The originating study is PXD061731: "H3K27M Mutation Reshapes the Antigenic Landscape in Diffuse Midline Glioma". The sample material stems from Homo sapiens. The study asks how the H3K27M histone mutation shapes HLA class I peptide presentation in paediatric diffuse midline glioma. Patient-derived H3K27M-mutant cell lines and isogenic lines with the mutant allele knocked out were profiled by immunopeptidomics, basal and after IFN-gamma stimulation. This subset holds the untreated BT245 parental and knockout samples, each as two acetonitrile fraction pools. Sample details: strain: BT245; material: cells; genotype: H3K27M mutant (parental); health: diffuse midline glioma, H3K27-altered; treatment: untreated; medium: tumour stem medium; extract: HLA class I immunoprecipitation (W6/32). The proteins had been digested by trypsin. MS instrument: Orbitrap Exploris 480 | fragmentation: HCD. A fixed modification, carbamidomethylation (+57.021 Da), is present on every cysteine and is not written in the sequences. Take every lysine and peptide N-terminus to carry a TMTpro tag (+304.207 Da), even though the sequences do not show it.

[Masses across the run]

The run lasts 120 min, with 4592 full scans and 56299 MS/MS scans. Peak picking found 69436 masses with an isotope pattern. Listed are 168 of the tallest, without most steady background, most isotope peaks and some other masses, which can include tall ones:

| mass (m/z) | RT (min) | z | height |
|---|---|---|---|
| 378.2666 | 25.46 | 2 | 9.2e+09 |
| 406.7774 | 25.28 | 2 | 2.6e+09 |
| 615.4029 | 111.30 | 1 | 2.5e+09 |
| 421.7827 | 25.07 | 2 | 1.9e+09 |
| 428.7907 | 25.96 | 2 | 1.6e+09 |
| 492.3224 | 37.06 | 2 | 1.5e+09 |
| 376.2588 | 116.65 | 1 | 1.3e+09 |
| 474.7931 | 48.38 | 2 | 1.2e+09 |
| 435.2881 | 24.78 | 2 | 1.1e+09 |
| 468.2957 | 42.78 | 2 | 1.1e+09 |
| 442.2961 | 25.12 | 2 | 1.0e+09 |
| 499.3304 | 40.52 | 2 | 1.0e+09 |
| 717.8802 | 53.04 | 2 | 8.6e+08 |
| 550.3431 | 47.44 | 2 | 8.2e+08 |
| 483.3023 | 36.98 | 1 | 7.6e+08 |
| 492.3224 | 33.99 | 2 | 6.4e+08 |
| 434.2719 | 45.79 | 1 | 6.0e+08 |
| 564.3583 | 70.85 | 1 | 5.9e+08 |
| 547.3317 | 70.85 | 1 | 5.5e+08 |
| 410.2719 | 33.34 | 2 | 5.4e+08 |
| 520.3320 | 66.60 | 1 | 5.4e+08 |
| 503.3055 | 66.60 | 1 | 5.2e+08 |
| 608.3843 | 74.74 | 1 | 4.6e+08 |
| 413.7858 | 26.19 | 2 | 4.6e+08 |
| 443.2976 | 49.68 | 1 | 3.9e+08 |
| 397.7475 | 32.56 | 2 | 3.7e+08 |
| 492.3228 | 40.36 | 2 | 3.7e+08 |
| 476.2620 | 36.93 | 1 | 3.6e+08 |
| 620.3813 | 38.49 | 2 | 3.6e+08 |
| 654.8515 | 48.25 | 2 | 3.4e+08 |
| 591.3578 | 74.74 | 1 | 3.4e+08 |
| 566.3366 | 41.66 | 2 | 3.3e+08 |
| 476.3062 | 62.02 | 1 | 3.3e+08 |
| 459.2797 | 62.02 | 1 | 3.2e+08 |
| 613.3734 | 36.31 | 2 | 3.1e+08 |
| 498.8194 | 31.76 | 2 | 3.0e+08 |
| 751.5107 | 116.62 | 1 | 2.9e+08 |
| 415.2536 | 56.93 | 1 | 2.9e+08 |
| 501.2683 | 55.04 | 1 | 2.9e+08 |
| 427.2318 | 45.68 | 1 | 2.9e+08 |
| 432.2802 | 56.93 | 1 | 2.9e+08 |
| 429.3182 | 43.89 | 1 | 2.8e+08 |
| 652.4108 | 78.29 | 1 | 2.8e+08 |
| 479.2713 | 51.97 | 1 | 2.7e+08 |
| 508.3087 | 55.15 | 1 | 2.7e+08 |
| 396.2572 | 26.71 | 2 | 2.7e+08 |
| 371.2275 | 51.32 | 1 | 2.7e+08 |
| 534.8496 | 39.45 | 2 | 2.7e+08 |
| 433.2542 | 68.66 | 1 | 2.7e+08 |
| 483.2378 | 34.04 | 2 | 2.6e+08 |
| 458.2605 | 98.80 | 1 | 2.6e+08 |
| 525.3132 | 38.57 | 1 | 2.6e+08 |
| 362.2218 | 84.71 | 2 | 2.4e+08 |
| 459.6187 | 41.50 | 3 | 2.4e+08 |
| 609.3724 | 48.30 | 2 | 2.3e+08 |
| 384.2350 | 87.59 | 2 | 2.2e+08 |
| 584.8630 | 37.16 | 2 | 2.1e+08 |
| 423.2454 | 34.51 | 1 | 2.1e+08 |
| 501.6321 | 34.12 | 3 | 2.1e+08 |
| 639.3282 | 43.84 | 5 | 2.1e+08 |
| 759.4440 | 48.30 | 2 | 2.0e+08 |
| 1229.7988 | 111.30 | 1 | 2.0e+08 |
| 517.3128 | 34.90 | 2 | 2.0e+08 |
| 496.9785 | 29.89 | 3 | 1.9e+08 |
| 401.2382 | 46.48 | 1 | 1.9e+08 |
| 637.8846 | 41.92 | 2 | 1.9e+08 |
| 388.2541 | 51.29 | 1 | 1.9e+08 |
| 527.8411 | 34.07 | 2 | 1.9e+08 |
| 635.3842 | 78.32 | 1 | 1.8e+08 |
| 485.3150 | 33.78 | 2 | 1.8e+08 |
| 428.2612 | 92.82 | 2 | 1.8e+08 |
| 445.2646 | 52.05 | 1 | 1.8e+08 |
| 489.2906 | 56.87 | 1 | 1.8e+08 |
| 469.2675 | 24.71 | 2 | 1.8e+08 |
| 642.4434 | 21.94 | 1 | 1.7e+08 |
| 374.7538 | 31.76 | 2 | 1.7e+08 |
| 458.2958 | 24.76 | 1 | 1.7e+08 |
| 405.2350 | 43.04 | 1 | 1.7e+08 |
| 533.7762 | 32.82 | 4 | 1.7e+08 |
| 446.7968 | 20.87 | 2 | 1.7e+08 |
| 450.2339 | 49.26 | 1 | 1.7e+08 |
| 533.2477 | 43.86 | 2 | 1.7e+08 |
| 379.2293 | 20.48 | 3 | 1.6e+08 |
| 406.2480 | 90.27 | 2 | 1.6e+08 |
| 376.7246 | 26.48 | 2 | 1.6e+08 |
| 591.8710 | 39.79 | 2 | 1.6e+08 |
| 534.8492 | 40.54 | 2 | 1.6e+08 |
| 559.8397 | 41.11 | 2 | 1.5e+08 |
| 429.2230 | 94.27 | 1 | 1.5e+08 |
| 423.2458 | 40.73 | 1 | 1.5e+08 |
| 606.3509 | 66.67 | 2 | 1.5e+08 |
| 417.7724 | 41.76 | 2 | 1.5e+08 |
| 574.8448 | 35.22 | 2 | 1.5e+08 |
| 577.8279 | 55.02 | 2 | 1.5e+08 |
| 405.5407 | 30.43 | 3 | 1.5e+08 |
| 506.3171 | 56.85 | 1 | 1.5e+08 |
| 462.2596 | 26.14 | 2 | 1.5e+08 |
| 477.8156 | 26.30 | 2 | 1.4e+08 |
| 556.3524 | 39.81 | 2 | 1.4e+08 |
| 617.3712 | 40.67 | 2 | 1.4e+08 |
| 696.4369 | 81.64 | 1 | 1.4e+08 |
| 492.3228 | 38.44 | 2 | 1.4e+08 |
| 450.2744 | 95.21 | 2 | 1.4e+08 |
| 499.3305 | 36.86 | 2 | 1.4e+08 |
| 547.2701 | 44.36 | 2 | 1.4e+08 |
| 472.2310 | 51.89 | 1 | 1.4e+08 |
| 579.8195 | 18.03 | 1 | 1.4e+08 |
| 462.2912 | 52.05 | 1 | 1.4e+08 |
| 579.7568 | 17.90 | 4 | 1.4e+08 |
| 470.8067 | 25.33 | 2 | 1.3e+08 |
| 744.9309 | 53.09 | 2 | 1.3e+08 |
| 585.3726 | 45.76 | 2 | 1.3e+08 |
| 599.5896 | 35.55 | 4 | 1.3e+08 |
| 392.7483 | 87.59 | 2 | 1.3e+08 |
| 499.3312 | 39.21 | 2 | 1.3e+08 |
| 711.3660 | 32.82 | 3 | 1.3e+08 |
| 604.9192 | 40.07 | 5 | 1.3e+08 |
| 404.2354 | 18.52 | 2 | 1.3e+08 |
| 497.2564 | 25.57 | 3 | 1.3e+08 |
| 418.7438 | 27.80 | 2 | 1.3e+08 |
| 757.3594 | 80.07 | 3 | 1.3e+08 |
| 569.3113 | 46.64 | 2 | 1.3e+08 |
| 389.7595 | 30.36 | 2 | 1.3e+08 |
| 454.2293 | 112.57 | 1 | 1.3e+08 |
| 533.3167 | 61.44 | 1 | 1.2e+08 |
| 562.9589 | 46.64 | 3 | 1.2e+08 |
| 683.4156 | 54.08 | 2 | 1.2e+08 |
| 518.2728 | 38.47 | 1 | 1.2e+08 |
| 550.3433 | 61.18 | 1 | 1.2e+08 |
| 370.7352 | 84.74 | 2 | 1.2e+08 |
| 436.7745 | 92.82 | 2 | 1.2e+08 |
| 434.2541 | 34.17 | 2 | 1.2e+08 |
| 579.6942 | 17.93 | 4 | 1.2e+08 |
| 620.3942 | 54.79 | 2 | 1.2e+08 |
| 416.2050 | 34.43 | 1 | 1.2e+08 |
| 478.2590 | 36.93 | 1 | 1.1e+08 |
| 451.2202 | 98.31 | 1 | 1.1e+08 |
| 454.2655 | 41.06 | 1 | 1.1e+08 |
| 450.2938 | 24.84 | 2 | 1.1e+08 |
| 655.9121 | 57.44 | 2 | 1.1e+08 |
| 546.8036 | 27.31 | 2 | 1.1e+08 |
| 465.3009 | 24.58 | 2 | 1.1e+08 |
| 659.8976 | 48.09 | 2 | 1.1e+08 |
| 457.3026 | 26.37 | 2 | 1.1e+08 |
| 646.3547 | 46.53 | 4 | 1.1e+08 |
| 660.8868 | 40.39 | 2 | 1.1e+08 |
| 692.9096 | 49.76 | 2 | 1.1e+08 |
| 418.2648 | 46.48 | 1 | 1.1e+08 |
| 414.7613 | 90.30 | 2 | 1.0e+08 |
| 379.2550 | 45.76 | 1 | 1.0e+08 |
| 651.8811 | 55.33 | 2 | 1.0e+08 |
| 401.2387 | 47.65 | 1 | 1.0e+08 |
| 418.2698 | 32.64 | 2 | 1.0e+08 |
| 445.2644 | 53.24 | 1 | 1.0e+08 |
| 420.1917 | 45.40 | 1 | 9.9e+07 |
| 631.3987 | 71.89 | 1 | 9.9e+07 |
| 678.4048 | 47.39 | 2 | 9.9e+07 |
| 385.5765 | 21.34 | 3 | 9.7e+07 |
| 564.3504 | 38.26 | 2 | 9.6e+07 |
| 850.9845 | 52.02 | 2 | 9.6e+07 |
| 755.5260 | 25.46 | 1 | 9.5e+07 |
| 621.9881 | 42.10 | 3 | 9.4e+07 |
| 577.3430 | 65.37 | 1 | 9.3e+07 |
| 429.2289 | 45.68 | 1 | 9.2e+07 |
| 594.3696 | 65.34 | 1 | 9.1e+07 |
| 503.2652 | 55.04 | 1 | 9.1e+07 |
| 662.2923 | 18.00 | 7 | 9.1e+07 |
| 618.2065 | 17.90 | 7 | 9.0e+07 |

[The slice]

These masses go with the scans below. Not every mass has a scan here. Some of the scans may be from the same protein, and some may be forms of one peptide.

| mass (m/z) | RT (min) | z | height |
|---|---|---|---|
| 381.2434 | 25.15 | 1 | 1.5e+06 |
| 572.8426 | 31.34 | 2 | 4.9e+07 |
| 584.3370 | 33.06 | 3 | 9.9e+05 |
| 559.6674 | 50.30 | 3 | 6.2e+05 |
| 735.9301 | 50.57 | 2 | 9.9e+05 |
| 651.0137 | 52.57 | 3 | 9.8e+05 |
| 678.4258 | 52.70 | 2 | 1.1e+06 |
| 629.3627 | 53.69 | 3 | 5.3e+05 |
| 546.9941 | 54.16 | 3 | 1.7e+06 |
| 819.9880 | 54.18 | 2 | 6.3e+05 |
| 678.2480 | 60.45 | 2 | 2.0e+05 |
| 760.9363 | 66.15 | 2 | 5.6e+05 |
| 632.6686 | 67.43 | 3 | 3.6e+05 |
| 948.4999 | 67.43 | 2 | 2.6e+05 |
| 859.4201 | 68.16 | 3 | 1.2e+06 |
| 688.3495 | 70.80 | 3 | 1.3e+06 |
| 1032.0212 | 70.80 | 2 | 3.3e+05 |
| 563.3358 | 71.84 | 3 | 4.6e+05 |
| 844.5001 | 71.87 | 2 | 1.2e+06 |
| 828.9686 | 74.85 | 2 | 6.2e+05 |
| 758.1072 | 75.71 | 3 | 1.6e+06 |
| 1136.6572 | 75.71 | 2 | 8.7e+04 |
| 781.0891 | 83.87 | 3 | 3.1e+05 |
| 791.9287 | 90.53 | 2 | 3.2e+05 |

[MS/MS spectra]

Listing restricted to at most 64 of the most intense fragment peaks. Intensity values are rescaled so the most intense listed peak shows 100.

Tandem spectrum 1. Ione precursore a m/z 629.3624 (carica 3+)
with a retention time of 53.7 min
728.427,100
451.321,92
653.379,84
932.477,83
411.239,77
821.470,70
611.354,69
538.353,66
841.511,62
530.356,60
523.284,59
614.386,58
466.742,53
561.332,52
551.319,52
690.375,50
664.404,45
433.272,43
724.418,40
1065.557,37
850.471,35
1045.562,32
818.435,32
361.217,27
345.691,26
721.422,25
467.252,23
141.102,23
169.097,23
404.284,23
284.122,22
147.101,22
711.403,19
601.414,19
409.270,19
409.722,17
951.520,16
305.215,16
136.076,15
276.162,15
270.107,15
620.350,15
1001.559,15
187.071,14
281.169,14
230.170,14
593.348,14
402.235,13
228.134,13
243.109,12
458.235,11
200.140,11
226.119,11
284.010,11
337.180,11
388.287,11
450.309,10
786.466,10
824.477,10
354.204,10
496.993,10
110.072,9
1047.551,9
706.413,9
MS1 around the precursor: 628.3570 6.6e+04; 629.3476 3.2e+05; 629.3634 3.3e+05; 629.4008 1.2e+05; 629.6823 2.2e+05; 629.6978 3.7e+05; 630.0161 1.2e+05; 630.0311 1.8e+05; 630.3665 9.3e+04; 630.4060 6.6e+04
Labelled peaks: 136.076 Imm-Y, 305.215 whole tag, 433.272 b1, 451.321 y1, 561.332 b2, 614.386 y2, 690.375 b3, 711.403 y3-NH3, 728.427 y3, 818.435 b4, 824.477 y4-NH3, 841.511 y4, 932.477 b5, 1045.562 b6
What it could be:
- QQEQNIINYK | high, 99%
Source protein: Alpha-actinin-3 (ACTN3, Q08043)

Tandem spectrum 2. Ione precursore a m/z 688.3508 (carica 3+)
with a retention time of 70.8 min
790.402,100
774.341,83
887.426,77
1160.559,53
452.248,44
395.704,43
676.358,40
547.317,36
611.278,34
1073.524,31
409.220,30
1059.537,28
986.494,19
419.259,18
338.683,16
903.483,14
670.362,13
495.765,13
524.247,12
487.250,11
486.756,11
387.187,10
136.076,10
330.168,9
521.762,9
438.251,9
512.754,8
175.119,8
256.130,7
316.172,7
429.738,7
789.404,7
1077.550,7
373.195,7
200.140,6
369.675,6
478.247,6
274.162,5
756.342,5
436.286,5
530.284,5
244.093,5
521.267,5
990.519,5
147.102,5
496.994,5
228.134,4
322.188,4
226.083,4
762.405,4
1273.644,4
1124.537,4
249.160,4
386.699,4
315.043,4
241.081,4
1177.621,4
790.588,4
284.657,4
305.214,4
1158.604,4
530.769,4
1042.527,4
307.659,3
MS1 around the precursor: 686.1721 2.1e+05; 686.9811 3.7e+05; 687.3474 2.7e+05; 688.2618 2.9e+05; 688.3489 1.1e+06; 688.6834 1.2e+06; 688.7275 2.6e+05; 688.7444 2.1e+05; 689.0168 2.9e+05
Labelled peaks: 136.076 Imm-Y, 175.119 y1, 200.140 internal NI-CO, 226.083 internal EN-H2O, 228.134 internal NI, 244.093 internal EN, 305.214 whole tag, 322.188 y2, 409.220 y3, 419.259 b1, 524.247 y4, 547.317 b2, 611.278 y5, 676.358 b3, 762.405 a4, 774.341 y6, 790.402 b4, 887.426 y7, 903.483 b5, 986.494 y8, 990.519 b6, 1059.537 b7-H2O, 1073.524 y9, 1077.550 b7, 1158.604 b8-H2O, 1160.559 y10, 1273.644 y11
What it could be:
- NQENISSVLYSDSFR | high, 99%
Source protein: Nebulin (NEB, P20929)

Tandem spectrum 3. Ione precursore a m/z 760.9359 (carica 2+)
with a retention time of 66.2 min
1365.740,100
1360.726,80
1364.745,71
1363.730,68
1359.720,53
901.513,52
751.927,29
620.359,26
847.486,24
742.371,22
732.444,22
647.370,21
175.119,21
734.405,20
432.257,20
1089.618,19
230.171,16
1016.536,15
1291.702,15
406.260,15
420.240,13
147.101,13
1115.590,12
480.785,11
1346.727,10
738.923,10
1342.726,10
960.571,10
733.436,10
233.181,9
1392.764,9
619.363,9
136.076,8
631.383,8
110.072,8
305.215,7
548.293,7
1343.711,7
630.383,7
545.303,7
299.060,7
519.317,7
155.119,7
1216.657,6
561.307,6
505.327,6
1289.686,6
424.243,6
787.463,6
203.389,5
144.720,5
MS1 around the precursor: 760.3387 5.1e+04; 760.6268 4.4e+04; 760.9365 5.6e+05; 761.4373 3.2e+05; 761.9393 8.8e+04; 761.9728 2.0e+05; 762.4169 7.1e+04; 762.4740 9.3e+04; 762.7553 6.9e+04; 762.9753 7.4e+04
Labelled peaks: 175.119 y1, 305.215 whole tag, 406.260 b1, 432.257 y4, 505.327 b2, 561.307 y5, 620.359 b3, 734.405 b4, 751.927 prec-H2O 2+, 787.463 y7, 847.486 b5, 901.513 y8, 960.571 b6, 1016.536 y9, 1089.618 b7, 1115.590 y10, 1346.727 b10
What it could be:
- TVDNLLEVSAR | high, 99%
Source protein: Heat shock protein beta-2 (HSPB2, Q16082)

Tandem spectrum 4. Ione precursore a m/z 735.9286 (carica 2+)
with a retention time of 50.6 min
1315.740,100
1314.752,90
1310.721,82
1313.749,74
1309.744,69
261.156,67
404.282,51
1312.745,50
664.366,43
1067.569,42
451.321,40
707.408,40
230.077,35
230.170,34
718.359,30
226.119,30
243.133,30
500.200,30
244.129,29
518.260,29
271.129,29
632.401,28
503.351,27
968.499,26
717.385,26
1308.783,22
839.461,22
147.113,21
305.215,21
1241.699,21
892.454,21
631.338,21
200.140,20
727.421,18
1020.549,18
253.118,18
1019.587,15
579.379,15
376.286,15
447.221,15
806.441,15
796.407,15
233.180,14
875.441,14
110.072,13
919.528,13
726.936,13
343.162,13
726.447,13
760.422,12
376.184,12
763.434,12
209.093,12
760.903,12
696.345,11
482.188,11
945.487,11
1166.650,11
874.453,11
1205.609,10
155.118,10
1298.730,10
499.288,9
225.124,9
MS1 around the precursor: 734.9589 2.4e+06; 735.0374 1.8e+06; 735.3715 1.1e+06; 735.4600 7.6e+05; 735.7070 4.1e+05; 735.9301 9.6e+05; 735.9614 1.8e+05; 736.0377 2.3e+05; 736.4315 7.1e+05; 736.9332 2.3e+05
Labelled peaks: 305.215 whole tag, 376.286 a1, 404.282 b1, 451.321 y1, 503.351 b2, 579.379 y2, 632.401 b3, 727.421 prec-NH3 2+, 763.434 b4, 839.461 y4, 968.499 y5, 1020.549 b6, 1067.569 y6
What it could be:
- VVEMEQK | high, 99%
Source protein: Nebulin (NEB, P20929)

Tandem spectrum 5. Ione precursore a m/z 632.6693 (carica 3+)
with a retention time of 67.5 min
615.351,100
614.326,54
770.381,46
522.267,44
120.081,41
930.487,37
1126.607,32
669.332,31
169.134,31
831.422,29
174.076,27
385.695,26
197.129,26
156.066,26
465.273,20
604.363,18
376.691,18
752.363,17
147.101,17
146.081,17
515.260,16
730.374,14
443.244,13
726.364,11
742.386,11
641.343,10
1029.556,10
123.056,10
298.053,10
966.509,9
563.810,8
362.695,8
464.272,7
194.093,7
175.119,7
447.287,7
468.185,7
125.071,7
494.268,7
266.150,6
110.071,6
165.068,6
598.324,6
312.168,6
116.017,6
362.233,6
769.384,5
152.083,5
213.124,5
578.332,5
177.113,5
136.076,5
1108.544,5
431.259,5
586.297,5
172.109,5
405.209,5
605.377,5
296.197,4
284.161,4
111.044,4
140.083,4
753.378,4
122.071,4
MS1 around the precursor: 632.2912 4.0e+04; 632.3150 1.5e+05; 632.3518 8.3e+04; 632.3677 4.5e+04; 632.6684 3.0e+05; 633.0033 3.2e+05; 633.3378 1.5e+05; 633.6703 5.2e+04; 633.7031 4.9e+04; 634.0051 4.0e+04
Labelled peaks: 120.081 Imm-F, 169.134 internal PV-CO, 175.119 y1, 197.129 internal PV, 296.197 internal PVV, 362.233 b1, 405.209 y3, 494.268 a2, 522.267 b2, 563.810 y10 2+, 598.324 y5-NH3, 614.326 y11 2+, 615.351 y5, 641.343 a3, 669.332 b3, 730.374 y6, 742.386 a4, 752.363 b4-H2O, 753.378 b4-H2O M+1, 770.381 b4, 831.422 y7, 930.487 y8, 966.509 b6, 1029.556 y9, 1126.607 y10
What it could be:
- GCFTPVVTDPITER | high, 99%
Source protein: Nebulin (NEB, P20929)

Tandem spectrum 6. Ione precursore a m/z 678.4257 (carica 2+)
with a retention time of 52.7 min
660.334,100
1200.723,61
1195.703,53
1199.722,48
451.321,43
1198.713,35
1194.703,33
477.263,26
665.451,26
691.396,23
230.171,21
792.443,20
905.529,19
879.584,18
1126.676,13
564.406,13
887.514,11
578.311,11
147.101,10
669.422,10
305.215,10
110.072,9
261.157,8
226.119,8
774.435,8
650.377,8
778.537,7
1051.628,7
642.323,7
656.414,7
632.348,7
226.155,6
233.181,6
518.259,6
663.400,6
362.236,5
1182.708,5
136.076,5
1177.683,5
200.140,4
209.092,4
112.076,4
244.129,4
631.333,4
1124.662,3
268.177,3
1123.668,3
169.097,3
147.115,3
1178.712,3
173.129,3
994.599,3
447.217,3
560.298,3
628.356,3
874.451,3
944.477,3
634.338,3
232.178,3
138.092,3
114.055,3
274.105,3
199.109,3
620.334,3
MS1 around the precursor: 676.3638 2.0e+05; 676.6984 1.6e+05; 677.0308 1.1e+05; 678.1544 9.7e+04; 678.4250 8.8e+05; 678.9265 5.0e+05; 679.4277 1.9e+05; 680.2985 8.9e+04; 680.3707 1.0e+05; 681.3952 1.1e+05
Labelled peaks: 305.215 whole tag, 362.236 b1, 451.321 y1, 560.298 b3-H2O, 564.406 y2, 578.311 b3, 663.400 a4, 665.451 y3, 669.422 prec-H2O 2+, 691.396 b4, 774.435 b5-H2O, 778.537 y4, 792.443 b5, 887.514 b6-H2O, 905.529 b6
What it could be:
- GTDITLK | medium, 75%
- GDTITLK | very low, 25%
Source protein: Leucine-rich repeat transmembrane protein CCDC168 (CCDC168, Q8NDH2) (or a close relative), if the peptide is right

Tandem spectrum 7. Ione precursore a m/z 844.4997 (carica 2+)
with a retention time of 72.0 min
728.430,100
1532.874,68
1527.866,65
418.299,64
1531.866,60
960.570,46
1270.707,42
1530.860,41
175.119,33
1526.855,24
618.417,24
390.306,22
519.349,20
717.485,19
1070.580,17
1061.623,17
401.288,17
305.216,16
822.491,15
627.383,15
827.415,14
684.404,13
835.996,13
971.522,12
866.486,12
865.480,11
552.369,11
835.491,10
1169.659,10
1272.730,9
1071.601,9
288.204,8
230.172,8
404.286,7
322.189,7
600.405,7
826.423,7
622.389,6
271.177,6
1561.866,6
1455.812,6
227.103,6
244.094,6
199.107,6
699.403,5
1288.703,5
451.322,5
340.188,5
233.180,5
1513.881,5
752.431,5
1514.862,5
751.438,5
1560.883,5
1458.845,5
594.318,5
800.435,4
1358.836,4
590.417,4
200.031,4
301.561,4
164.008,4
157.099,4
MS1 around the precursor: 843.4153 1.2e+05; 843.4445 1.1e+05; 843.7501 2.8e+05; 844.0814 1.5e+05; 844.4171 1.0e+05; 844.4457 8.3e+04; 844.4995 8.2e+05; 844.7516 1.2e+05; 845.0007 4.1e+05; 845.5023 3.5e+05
Labelled peaks: 175.119 y1, 199.107 internal TP, 227.103 internal PE, 244.094 internal QD, 271.177 y2-NH3, 288.204 y2, 305.216 whole tag, 340.188 internal PEI, 390.306 a1, 401.288 y3, 418.299 b1, 519.349 b2, 590.417 a3, 600.405 b3-H2O, 618.417 b3, 627.383 y5, 717.485 b4, 728.430 y6, 826.423 y7-NH3, 835.491 prec-H2O 2+, 835.996 prec-NH3 2+, 960.570 b6, 971.522 y8, 1061.623 b7, 1070.580 y9, 1071.601 y9 M+1, 1169.659 y10, 1270.707 y11, 1513.881 b11, 1514.862 b11 M+1
What it could be:
- ITVVQDTPEILR | high, 99%
Source protein: Nebulin (NEB, P20929)

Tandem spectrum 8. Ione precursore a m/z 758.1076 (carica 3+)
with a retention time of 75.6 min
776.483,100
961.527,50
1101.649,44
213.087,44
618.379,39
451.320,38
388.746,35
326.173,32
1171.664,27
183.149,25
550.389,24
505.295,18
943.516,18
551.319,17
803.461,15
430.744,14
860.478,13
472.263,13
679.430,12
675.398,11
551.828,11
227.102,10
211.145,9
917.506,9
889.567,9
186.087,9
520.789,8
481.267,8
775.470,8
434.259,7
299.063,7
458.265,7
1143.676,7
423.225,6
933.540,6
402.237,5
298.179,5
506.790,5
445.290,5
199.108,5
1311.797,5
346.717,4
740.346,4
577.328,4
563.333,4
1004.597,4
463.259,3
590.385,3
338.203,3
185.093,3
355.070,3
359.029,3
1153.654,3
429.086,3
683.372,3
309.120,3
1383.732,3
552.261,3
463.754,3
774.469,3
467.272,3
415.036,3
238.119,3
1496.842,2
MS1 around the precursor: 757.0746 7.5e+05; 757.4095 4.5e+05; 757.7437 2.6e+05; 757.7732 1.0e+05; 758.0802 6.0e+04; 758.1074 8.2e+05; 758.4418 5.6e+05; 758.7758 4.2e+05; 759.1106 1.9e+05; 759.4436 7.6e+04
Labelled peaks: 183.149 internal PI-CO, 185.093 internal PD-CO, 186.087 internal GQ, 199.108 internal TP, 211.145 internal PI, 213.087 internal PD, 227.102 internal PE, 326.173 internal IPD, 388.746 y4 2+, 423.225 internal PIPD, 434.259 b1, 445.290 y5 2+, 451.320 y1, 505.295 b2, 550.389 y2, 552.261 internal PDLPE, 590.385 a3, 618.379 b3, 675.398 b4, 679.430 y3, 775.470 a5, 776.483 y4, 803.461 b5, 860.478 b6, 889.567 y5, 933.540 a7, 943.516 b7-H2O, 961.527 b7, 1004.597 y6, 1101.649 y7, 1143.676 a9, 1153.654 b9-H2O, 1171.664 b9, 1311.797 y9, 1383.732 b11, 1496.842 b12
What it could be:
- EAIGQGTPIPDLPEVK | high, 99%
Source protein: Nebulin (NEB, P20929)

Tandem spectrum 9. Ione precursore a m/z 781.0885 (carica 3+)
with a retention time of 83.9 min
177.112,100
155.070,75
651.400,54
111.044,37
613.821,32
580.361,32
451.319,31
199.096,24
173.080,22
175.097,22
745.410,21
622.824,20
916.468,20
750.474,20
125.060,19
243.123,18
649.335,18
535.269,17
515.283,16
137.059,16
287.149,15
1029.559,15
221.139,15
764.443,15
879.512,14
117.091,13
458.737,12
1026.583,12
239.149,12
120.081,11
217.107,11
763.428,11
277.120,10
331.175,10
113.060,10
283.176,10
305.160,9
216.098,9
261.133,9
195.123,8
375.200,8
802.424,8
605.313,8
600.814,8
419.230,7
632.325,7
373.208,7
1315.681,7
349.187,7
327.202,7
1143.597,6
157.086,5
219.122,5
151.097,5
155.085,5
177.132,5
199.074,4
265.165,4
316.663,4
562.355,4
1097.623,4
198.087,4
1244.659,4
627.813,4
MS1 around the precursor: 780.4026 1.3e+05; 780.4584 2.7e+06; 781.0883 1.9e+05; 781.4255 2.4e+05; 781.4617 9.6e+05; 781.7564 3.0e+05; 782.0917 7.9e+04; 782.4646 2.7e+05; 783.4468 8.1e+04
Labelled peaks: 120.081 Imm-F, 451.319 y1, 535.269 b2, 562.355 y2-H2O, 580.361 y2, 632.325 b3, 651.400 y3, 745.410 b4, 750.474 y4, 802.424 b5, 879.512 y5, 916.468 b6, 1026.583 y6, 1029.559 b7, 1097.623 y7, 1143.597 b8, 1244.659 b9, 1315.681 b10
What it could be:
- DDPIGNLNTAFEVAEK | high, 99%
Source protein: Alpha-actinin-3 (ACTN3, Q08043)

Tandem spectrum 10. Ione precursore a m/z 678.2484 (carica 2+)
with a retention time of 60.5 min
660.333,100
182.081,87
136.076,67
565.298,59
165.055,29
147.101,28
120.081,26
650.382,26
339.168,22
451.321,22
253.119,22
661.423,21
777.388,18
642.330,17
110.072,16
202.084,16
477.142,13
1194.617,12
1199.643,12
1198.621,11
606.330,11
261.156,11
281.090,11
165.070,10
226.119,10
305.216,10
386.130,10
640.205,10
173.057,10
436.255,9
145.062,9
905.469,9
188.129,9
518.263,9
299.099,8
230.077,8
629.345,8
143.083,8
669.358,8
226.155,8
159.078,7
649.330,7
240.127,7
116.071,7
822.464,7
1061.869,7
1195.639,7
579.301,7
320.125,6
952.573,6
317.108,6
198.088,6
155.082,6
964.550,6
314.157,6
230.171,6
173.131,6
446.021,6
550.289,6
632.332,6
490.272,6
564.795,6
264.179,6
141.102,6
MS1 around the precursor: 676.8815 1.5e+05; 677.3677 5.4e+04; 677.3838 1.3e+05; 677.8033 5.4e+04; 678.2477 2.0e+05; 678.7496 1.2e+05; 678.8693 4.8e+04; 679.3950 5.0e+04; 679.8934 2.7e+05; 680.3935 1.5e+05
Labelled peaks: no ion series assigned
What it could be: no confident match

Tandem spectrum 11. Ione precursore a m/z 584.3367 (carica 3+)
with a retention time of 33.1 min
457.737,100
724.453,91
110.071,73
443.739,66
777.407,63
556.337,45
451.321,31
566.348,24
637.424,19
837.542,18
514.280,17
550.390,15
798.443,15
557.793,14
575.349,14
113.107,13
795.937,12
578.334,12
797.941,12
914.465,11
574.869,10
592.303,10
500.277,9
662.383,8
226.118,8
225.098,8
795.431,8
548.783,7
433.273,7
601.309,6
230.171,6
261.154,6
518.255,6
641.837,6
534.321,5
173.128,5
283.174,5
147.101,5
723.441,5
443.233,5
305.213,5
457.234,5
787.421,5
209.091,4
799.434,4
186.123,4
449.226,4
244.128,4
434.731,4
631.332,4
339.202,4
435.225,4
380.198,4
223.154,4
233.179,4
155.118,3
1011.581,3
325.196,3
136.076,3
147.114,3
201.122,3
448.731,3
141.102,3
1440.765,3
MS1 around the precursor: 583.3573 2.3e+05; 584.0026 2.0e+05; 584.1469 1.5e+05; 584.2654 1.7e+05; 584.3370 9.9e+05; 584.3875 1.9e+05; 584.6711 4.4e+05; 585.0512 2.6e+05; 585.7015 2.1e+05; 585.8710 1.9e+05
Labelled peaks: 110.071 Imm-H, 173.128 internal IS-CO, 201.122 internal IS, 305.213 whole tag, 433.273 b1, 448.731 b5-H2O 2+, 449.226 b5-NH3 2+, 451.321 y1, 457.737 b5 2+, 514.280 b6 2+, 534.321 b2, 548.783 b7-H2O 2+, 550.390 y2, 557.793 b7 2+, 578.334 prec-H2O 3+, 592.303 b8-H2O 2+, 601.309 b8 2+, 637.424 y3, 641.837 b9-H2O 2+, 662.383 b3, 724.453 y4, 777.407 b4, 837.542 y5, 914.465 b5
What it could be:
- QTQDHISSVK | high, 99%
Source protein: Nebulin (NEB, P20929)

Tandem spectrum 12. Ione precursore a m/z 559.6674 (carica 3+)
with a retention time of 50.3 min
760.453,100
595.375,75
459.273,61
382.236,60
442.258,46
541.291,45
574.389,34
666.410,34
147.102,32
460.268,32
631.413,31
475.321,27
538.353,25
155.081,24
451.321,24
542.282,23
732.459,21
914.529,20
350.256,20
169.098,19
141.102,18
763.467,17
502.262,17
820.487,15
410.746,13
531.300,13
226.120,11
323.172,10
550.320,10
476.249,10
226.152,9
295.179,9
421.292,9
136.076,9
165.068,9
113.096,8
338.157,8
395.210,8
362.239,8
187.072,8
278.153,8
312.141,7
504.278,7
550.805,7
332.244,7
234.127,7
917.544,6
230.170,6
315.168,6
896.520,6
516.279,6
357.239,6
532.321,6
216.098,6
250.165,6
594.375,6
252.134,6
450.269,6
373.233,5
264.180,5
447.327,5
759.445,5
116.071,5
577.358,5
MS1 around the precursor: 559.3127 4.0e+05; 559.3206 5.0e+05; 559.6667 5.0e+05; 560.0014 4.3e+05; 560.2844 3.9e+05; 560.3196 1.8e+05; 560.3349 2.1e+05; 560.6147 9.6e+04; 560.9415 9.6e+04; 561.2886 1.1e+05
Labelled peaks: 141.102 internal PA-CO, 155.081 internal PG, 169.098 internal PA, 187.072 internal GE, 216.098 internal AGS, 226.120 internal GPA, 252.134 internal PGP, 323.172 internal PGPA, 362.239 b1, 373.233 y5-H2O 2+, 382.236 y5 2+, 410.746 y6 2+, 447.327 a2, 450.269 y7-H2O 2+, 451.321 y1, 459.273 y7 2+, 475.321 b2, 538.353 y2, 574.389 b3, 577.358 y3-H2O, 595.375 y3, 631.413 b4, 666.410 y4, 732.459 a5, 760.453 b5, 763.467 y5, 820.487 y6, 896.520 b7-H2O, 914.529 b7, 917.544 y7
What it could be:
- GLVGEPGPAGSK | high, 99%
Source protein: Collagen alpha-2(I) chain (COL1A2, P08123)

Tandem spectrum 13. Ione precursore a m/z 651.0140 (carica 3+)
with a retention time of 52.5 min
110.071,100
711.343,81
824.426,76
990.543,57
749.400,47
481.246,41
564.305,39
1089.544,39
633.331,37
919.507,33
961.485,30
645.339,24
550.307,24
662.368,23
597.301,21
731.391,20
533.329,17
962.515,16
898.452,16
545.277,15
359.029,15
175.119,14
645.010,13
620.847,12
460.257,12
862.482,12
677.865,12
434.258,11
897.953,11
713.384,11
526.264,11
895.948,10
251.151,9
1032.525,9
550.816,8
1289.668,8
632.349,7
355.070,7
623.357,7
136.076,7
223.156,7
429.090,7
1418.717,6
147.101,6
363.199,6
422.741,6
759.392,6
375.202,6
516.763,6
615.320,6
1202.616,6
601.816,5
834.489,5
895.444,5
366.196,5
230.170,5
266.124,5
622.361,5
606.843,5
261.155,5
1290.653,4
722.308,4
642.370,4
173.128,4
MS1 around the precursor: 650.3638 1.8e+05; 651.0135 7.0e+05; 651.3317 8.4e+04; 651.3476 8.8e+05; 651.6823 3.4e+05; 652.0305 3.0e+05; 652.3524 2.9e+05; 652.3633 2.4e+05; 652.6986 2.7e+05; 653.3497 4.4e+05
Labelled peaks: 175.119 y1, 434.258 b1, 545.277 y9 2+, 601.816 b8 2+, 645.010 prec-H2O 3+, 645.339 b9 2+, 662.368 b3, 731.391 b4-H2O, 749.400 b4, 759.392 y13 2+, 862.482 b5, 1089.544 y9, 1202.616 b8, 1289.668 b9, 1290.653 b9 M+1, 1418.717 b10
What it could be:
- EMPSLPRSSENMIR | low, 60%
Source protein: Phospholipase D1 (PLD1, Q13393), if the peptide is right

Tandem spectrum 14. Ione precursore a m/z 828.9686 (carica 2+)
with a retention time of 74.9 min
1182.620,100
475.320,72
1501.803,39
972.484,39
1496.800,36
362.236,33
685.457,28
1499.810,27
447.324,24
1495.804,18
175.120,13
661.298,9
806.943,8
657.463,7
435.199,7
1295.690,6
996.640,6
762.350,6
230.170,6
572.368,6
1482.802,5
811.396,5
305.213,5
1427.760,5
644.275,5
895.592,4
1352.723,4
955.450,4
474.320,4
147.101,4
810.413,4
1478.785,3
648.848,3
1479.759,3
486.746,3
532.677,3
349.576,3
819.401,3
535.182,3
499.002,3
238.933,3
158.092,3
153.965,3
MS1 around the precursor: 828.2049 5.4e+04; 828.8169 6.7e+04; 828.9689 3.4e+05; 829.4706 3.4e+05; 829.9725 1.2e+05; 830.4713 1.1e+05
Labelled peaks: 158.092 y1-NH3, 175.120 y1, 305.213 whole tag, 362.236 b1, 435.199 y3, 447.324 a2, 475.320 b2, 486.746 y8 2+, 572.368 b3, 644.275 y5-NH3, 657.463 a4, 661.298 y5, 685.457 b4, 762.350 y6, 895.592 b6, 955.450 y8-NH3, 972.484 y8, 996.640 b7, 1182.620 y10, 1295.690 y11, 1482.802 b11
What it could be:
- GIPIPITPEMER | high, 99%
Source protein: Nebulin (NEB, P20929)

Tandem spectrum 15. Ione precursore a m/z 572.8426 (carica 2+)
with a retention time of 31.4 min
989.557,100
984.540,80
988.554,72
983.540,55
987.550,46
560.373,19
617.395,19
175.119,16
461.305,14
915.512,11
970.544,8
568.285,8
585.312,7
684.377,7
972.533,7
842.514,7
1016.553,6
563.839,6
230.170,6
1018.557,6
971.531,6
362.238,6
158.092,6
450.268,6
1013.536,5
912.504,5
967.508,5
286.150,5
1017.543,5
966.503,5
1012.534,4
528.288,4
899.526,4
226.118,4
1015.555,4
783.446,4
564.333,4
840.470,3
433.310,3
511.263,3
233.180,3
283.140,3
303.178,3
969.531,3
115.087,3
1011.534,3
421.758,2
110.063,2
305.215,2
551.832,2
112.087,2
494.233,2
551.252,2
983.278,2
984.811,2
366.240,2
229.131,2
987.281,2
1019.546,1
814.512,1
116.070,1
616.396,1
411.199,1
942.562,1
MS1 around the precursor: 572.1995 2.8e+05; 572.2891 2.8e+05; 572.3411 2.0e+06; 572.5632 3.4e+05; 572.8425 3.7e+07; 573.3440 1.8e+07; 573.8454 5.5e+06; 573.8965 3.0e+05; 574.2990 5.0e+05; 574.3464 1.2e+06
Labelled peaks: 112.087 Imm-R-NH3, 158.092 y1-NH3, 175.119 y1, 229.131 y2-NH3, 283.140 internal GPQ, 286.150 y3-NH3, 303.178 y3, 305.215 whole tag, 362.238 b1, 433.310 a2, 461.305 b2, 511.263 y5-NH3, 528.288 y5, 560.373 b3, 563.839 prec-H2O 2+, 564.333 prec-NH3 2+, 568.285 y6-NH3, 585.312 y6, 617.395 b4, 684.377 y7, 783.446 y8, 814.512 a6, 842.514 b6, 899.526 b7
What it could be:
- GVVGPQGAR | high, 99%
Source protein: Collagen alpha-2(I) chain (COL1A2, P08123)

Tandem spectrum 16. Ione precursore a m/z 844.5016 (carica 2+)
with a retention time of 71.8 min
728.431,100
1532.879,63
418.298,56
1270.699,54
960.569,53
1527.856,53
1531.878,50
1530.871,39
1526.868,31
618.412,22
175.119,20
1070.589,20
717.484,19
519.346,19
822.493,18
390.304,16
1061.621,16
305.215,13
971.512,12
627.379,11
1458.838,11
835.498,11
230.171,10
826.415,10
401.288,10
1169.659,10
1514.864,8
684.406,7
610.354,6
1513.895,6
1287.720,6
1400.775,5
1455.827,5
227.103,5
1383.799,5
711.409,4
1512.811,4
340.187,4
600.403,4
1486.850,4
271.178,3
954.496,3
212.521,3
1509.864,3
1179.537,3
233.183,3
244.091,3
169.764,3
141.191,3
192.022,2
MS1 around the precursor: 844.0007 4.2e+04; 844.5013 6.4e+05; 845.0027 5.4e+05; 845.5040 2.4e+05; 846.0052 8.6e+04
The same precursor as scan 7 and at about the same time. Shared peaks include that scan's y1, y3, y5, y6, y8, y9, y10 and y11.
Labelled peaks: 175.119 y1, 227.103 internal PE, 244.091 internal QD, 271.178 y2-NH3, 305.215 whole tag, 340.187 internal PEI, 390.304 a1, 401.288 y3, 418.298 b1, 519.346 b2, 600.403 b3-H2O, 610.354 y5-NH3, 618.412 b3, 627.379 y5, 711.409 y6-NH3, 717.484 b4, 728.431 y6, 826.415 y7-NH3, 835.498 prec-H2O 2+, 954.496 y8-NH3, 960.569 b6, 971.512 y8, 1061.621 b7, 1070.589 y9, 1169.659 y10, 1270.699 y11, 1287.720 b9, 1383.799 b10-NH3, 1400.775 b10, 1513.895 b11
What it could be:
- ITVVQDTPEILR | high, 99%
Source protein: Nebulin (NEB, P20929)

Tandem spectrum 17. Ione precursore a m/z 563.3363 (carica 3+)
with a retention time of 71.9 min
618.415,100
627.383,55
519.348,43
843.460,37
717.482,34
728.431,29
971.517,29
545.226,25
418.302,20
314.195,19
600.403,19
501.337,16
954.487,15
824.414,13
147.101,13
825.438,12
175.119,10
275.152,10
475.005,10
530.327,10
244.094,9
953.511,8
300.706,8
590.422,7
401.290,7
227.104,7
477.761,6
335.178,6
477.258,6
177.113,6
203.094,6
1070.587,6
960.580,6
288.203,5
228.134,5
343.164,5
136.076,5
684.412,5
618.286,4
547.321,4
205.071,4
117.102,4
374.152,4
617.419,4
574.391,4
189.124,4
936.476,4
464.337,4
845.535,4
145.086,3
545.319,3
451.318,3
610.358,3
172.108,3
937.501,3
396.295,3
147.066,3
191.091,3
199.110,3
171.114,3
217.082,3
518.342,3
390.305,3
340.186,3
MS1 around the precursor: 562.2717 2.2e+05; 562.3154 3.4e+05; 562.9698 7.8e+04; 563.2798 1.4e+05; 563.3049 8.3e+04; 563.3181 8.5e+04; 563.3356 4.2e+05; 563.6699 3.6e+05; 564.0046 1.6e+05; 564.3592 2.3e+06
Same neutral mass as scan 16, in a different charge state and at about the same time. Shared peaks include that scan's b4, b6, y1, y3, y5, y6, y8 and y9.
Labelled peaks: 171.114 internal TP-CO, 175.119 y1, 199.110 internal TP, 217.082 internal DT, 227.104 internal PE, 228.134 internal VQ, 244.094 internal QD, 288.203 y2, 314.195 y5 2+, 340.186 internal PEI, 343.164 internal VQD, 390.305 a1, 401.290 y3, 418.302 b1, 477.258 y8-H2O 2+, 477.761 y8-H2O 2+ M+1, 501.337 b2-H2O, 519.348 b2, 530.327 y4, 590.422 a3, 600.403 b3-H2O, 610.358 y5-NH3, 618.415 b3, 627.383 y5, 717.482 b4, 728.431 y6, 825.438 y7-H2O, 843.460 y7, 845.535 b5, 953.511 y8-H2O, 954.487 y8-NH3, 960.580 b6, 971.517 y8, 1070.587 y9
What it could be:
- ITVVQDTPEILR | high, 99%
Source protein: Nebulin (NEB, P20929)

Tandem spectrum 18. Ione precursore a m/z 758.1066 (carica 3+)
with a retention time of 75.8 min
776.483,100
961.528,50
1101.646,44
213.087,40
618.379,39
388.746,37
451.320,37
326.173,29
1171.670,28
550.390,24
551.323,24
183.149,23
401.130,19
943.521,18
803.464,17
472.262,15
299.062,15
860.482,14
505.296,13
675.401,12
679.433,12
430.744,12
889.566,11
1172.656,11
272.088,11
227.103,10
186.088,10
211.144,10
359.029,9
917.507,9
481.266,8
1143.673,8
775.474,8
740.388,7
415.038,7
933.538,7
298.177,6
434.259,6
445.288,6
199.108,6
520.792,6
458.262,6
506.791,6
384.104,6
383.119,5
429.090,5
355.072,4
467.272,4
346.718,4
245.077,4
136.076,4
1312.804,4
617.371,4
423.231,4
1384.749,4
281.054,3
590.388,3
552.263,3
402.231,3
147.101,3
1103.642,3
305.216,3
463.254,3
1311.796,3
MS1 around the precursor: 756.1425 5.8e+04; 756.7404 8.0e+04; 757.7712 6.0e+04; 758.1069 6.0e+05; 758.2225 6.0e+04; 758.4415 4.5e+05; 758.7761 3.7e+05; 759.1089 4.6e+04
The same precursor as scan 8 and at about the same time. Shared peaks include that scan's y2, y3, y4, y4 2+, y5, y5 2+, y7 and y9.
Labelled peaks: 183.149 internal PI-CO, 186.088 internal GQ, 199.108 internal TP, 211.144 internal PI, 213.087 internal PD, 227.103 internal PE, 305.216 whole tag, 326.173 internal IPD, 388.746 y4 2+, 423.231 internal PIPD, 434.259 b1, 445.288 y5 2+, 451.320 y1, 505.296 b2, 550.390 y2, 551.323 y7 2+, 552.263 internal PDLPE, 590.388 a3, 618.379 b3, 675.401 b4, 679.433 y3, 775.474 a5, 776.483 y4, 803.464 b5, 860.482 b6, 889.566 y5, 933.538 a7, 943.521 b7-H2O, 961.528 b7, 1101.646 y7, 1143.673 a9, 1171.670 b9, 1172.656 b9 M+1, 1311.796 y9, 1312.804 y9 M+1
What it could be:
- EAIGQGTPIPDLPEVK | high, 99%
Source protein: Nebulin (NEB, P20929)

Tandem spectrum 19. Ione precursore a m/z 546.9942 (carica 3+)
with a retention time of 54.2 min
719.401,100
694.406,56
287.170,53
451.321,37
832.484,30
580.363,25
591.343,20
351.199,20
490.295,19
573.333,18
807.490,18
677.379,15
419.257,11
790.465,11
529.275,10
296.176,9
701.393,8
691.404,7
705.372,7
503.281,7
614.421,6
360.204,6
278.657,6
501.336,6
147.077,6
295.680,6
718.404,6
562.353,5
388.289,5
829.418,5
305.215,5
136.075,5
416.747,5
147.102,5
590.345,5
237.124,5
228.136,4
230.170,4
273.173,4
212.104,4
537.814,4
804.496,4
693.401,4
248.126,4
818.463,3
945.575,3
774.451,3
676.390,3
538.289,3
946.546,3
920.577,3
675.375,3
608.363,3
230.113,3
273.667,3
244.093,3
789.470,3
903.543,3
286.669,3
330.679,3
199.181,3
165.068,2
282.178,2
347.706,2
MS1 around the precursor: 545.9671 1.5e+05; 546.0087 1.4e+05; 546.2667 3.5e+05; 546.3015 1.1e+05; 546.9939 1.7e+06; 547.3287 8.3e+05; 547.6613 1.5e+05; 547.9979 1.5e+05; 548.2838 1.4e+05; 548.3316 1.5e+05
Labelled peaks: 212.104 internal TQ-H2O, 228.136 internal LN, 230.113 internal TQ, 244.093 internal NE, 305.215 whole tag, 347.706 y3 2+, 419.257 b1, 451.321 y1, 490.295 b2, 562.353 y2-H2O, 573.333 b3-H2O, 580.363 y2, 591.343 b3, 676.390 y3-H2O, 677.379 y3-NH3, 691.404 a4, 694.406 y3, 701.393 b4-H2O, 719.401 b4, 789.470 y4-H2O, 790.465 y4-NH3, 804.496 a5, 807.490 y4, 832.484 b5, 903.543 y5-NH3, 920.577 y5, 945.575 b6
What it could be:
- NATQILNEK | high, 99%
Source protein: Nebulin (NEB, P20929)

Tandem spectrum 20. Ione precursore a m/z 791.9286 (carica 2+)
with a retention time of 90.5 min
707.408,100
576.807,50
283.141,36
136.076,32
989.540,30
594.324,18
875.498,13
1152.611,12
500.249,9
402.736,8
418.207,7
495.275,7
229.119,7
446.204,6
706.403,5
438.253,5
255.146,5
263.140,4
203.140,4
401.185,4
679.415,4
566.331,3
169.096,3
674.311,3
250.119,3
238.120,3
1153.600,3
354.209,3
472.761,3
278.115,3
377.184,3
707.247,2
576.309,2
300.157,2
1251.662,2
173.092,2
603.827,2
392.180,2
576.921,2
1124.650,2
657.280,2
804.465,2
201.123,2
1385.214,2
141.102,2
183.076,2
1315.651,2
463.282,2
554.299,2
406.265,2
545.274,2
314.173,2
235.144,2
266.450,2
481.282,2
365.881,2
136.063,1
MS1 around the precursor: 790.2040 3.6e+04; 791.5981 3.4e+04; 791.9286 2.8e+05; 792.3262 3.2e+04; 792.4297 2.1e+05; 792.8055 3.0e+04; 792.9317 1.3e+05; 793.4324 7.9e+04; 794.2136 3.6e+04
Labelled peaks: 136.076 Imm-Y, 141.102 internal PA-CO, 169.096 internal PA, 201.123 internal VE-CO, 203.140 y2, 229.119 internal VE, 235.144 internal YV-CO, 250.119 internal NY-CO, 263.140 internal YV, 278.115 internal NY, 283.141 internal PAN, 300.157 internal VEA, 314.173 y3-H2O, 377.184 internal NYV, 392.180 internal YVE, 406.265 b1, 446.204 internal PANY, 463.282 b2, 545.274 internal PANYV, 566.331 a3, 576.309 b3-H2O, 594.324 b3, 674.311 internal PANYVE, 679.415 a4, 707.408 b4, 804.465 b5, 875.498 b6, 989.540 b7, 1152.611 b8, 1153.600 b8 M+1, 1251.662 b9
What it could be:
- TGMLPANYVEAI | high, 99%
Source protein: Nebulin (NEB, P20929) (or a close relative)

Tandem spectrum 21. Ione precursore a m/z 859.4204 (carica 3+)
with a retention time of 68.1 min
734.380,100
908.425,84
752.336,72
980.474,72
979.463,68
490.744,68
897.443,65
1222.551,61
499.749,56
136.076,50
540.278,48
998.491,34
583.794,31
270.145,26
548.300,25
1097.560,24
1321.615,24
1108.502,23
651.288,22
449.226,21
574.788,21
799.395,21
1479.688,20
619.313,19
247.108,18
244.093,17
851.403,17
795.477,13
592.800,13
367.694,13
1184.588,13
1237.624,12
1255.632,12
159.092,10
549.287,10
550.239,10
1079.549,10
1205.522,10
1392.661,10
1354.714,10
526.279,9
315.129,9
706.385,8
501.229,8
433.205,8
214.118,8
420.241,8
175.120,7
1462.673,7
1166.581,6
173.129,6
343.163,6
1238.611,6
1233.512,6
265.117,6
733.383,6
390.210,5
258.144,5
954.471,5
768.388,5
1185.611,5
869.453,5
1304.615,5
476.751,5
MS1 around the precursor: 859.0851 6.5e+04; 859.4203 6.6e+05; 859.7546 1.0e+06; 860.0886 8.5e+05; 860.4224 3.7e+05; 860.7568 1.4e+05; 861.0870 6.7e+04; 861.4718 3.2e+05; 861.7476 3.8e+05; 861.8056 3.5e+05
Labelled peaks: 136.076 Imm-Y, 159.092 Imm-W, 175.120 y1, 214.118 internal VN, 244.093 internal NE, 247.108 internal YT-H2O, 258.144 internal VSA, 265.117 internal YT, 315.129 internal NEA, 343.163 internal VNE, 390.210 y3, 420.241 b1, 548.300 b3, 550.239 y4, 651.288 y5, 706.385 a4, 734.380 b4, 752.336 y6, 851.403 y7, 869.453 a5, 897.443 b5, 908.425 y8, 979.463 y9, 980.474 b6-H2O, 998.491 b6, 1079.549 b7-H2O, 1097.560 b7, 1108.502 y10, 1166.581 b8-H2O, 1184.588 b8, 1185.611 b8 M+1, 1205.522 y11-NH3, 1222.551 y11, 1237.624 b9-H2O, 1238.611 b9-H2O M+1, 1255.632 b9, 1321.615 y12, 1392.661 y13, 1462.673 y14-NH3, 1479.688 y14
What it could be:
- DAGWYTVSAVNEAGVTTCNTR | high, 99%
Source protein: Myotilin (MYOT, Q9UBF9)

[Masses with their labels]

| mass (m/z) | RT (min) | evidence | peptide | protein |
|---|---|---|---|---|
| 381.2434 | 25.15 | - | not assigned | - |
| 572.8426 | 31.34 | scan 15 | GVVGPQGAR | COL1A2 |
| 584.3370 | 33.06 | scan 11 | QTQDHISSVK | NEB |
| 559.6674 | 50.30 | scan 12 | GLVGEPGPAGSK | COL1A2 |
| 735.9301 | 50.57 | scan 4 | VVEMEQK | NEB |
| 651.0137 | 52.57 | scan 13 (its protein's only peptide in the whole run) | EMPSLPRSSENMIR (uncertain) | PLD1, if the peptide is right (rests on one peptide) |
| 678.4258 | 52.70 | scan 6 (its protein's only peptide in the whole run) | GTDITLK (uncertain) | CCDC168 (or a close relative), if the peptide is right (rests on one peptide) |
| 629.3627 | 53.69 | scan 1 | QQEQNIINYK | ACTN3 |
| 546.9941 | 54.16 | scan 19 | NATQILNEK | NEB |
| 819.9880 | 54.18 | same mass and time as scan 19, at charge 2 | NATQILNEK | NEB |
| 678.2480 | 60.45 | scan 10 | not assigned | - |
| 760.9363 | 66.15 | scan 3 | TVDNLLEVSAR | HSPB2 |
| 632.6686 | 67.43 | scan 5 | GCFTPVVTDPITER | NEB |
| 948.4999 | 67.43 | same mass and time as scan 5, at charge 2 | GCFTPVVTDPITER | NEB |
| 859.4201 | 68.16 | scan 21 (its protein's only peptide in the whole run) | DAGWYTVSAVNEAGVTTCNTR | MYOT (rests on one peptide) |
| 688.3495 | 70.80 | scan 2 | NQENISSVLYSDSFR | NEB |
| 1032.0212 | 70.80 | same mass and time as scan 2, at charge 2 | NQENISSVLYSDSFR | NEB |
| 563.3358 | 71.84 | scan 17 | ITVVQDTPEILR | NEB |
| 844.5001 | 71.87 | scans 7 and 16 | ITVVQDTPEILR | NEB |
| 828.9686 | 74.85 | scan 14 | GIPIPITPEMER | NEB |
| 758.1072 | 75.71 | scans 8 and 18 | EAIGQGTPIPDLPEVK | NEB |
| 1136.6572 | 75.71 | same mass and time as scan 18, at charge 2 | EAIGQGTPIPDLPEVK | NEB |
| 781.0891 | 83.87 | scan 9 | DDPIGNLNTAFEVAEK | ACTN3 |
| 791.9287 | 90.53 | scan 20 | TGMLPANYVEAI | NEB (or a close relative) |

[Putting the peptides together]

- Scans 1 and 9: 2 peptides of Alpha-actinin-3 (ACTN3, Q08043). These scans cover residues 213-228 and 687-696 of its 901 residues.
- Scans 2, 4, 5, 7, 8, 11, 14, 16, 17, 18, 19 and 20: 9 peptides of Nebulin (NEB, P20929). These scans cover residues 7702-7710, 7831-7842, 7876-7885, 7888-7903, 8017-8028, 8249-8263, 8303-8316, 8336-8342 and 8514-8525 of its 8525 residues. 1 of the peptides could also come from a close relative.
- Scans 12 and 15: 2 peptides of Collagen alpha-2(I) chain (COL1A2, P08123). These scans cover residues 157-165 and 343-354 of its 1366 residues.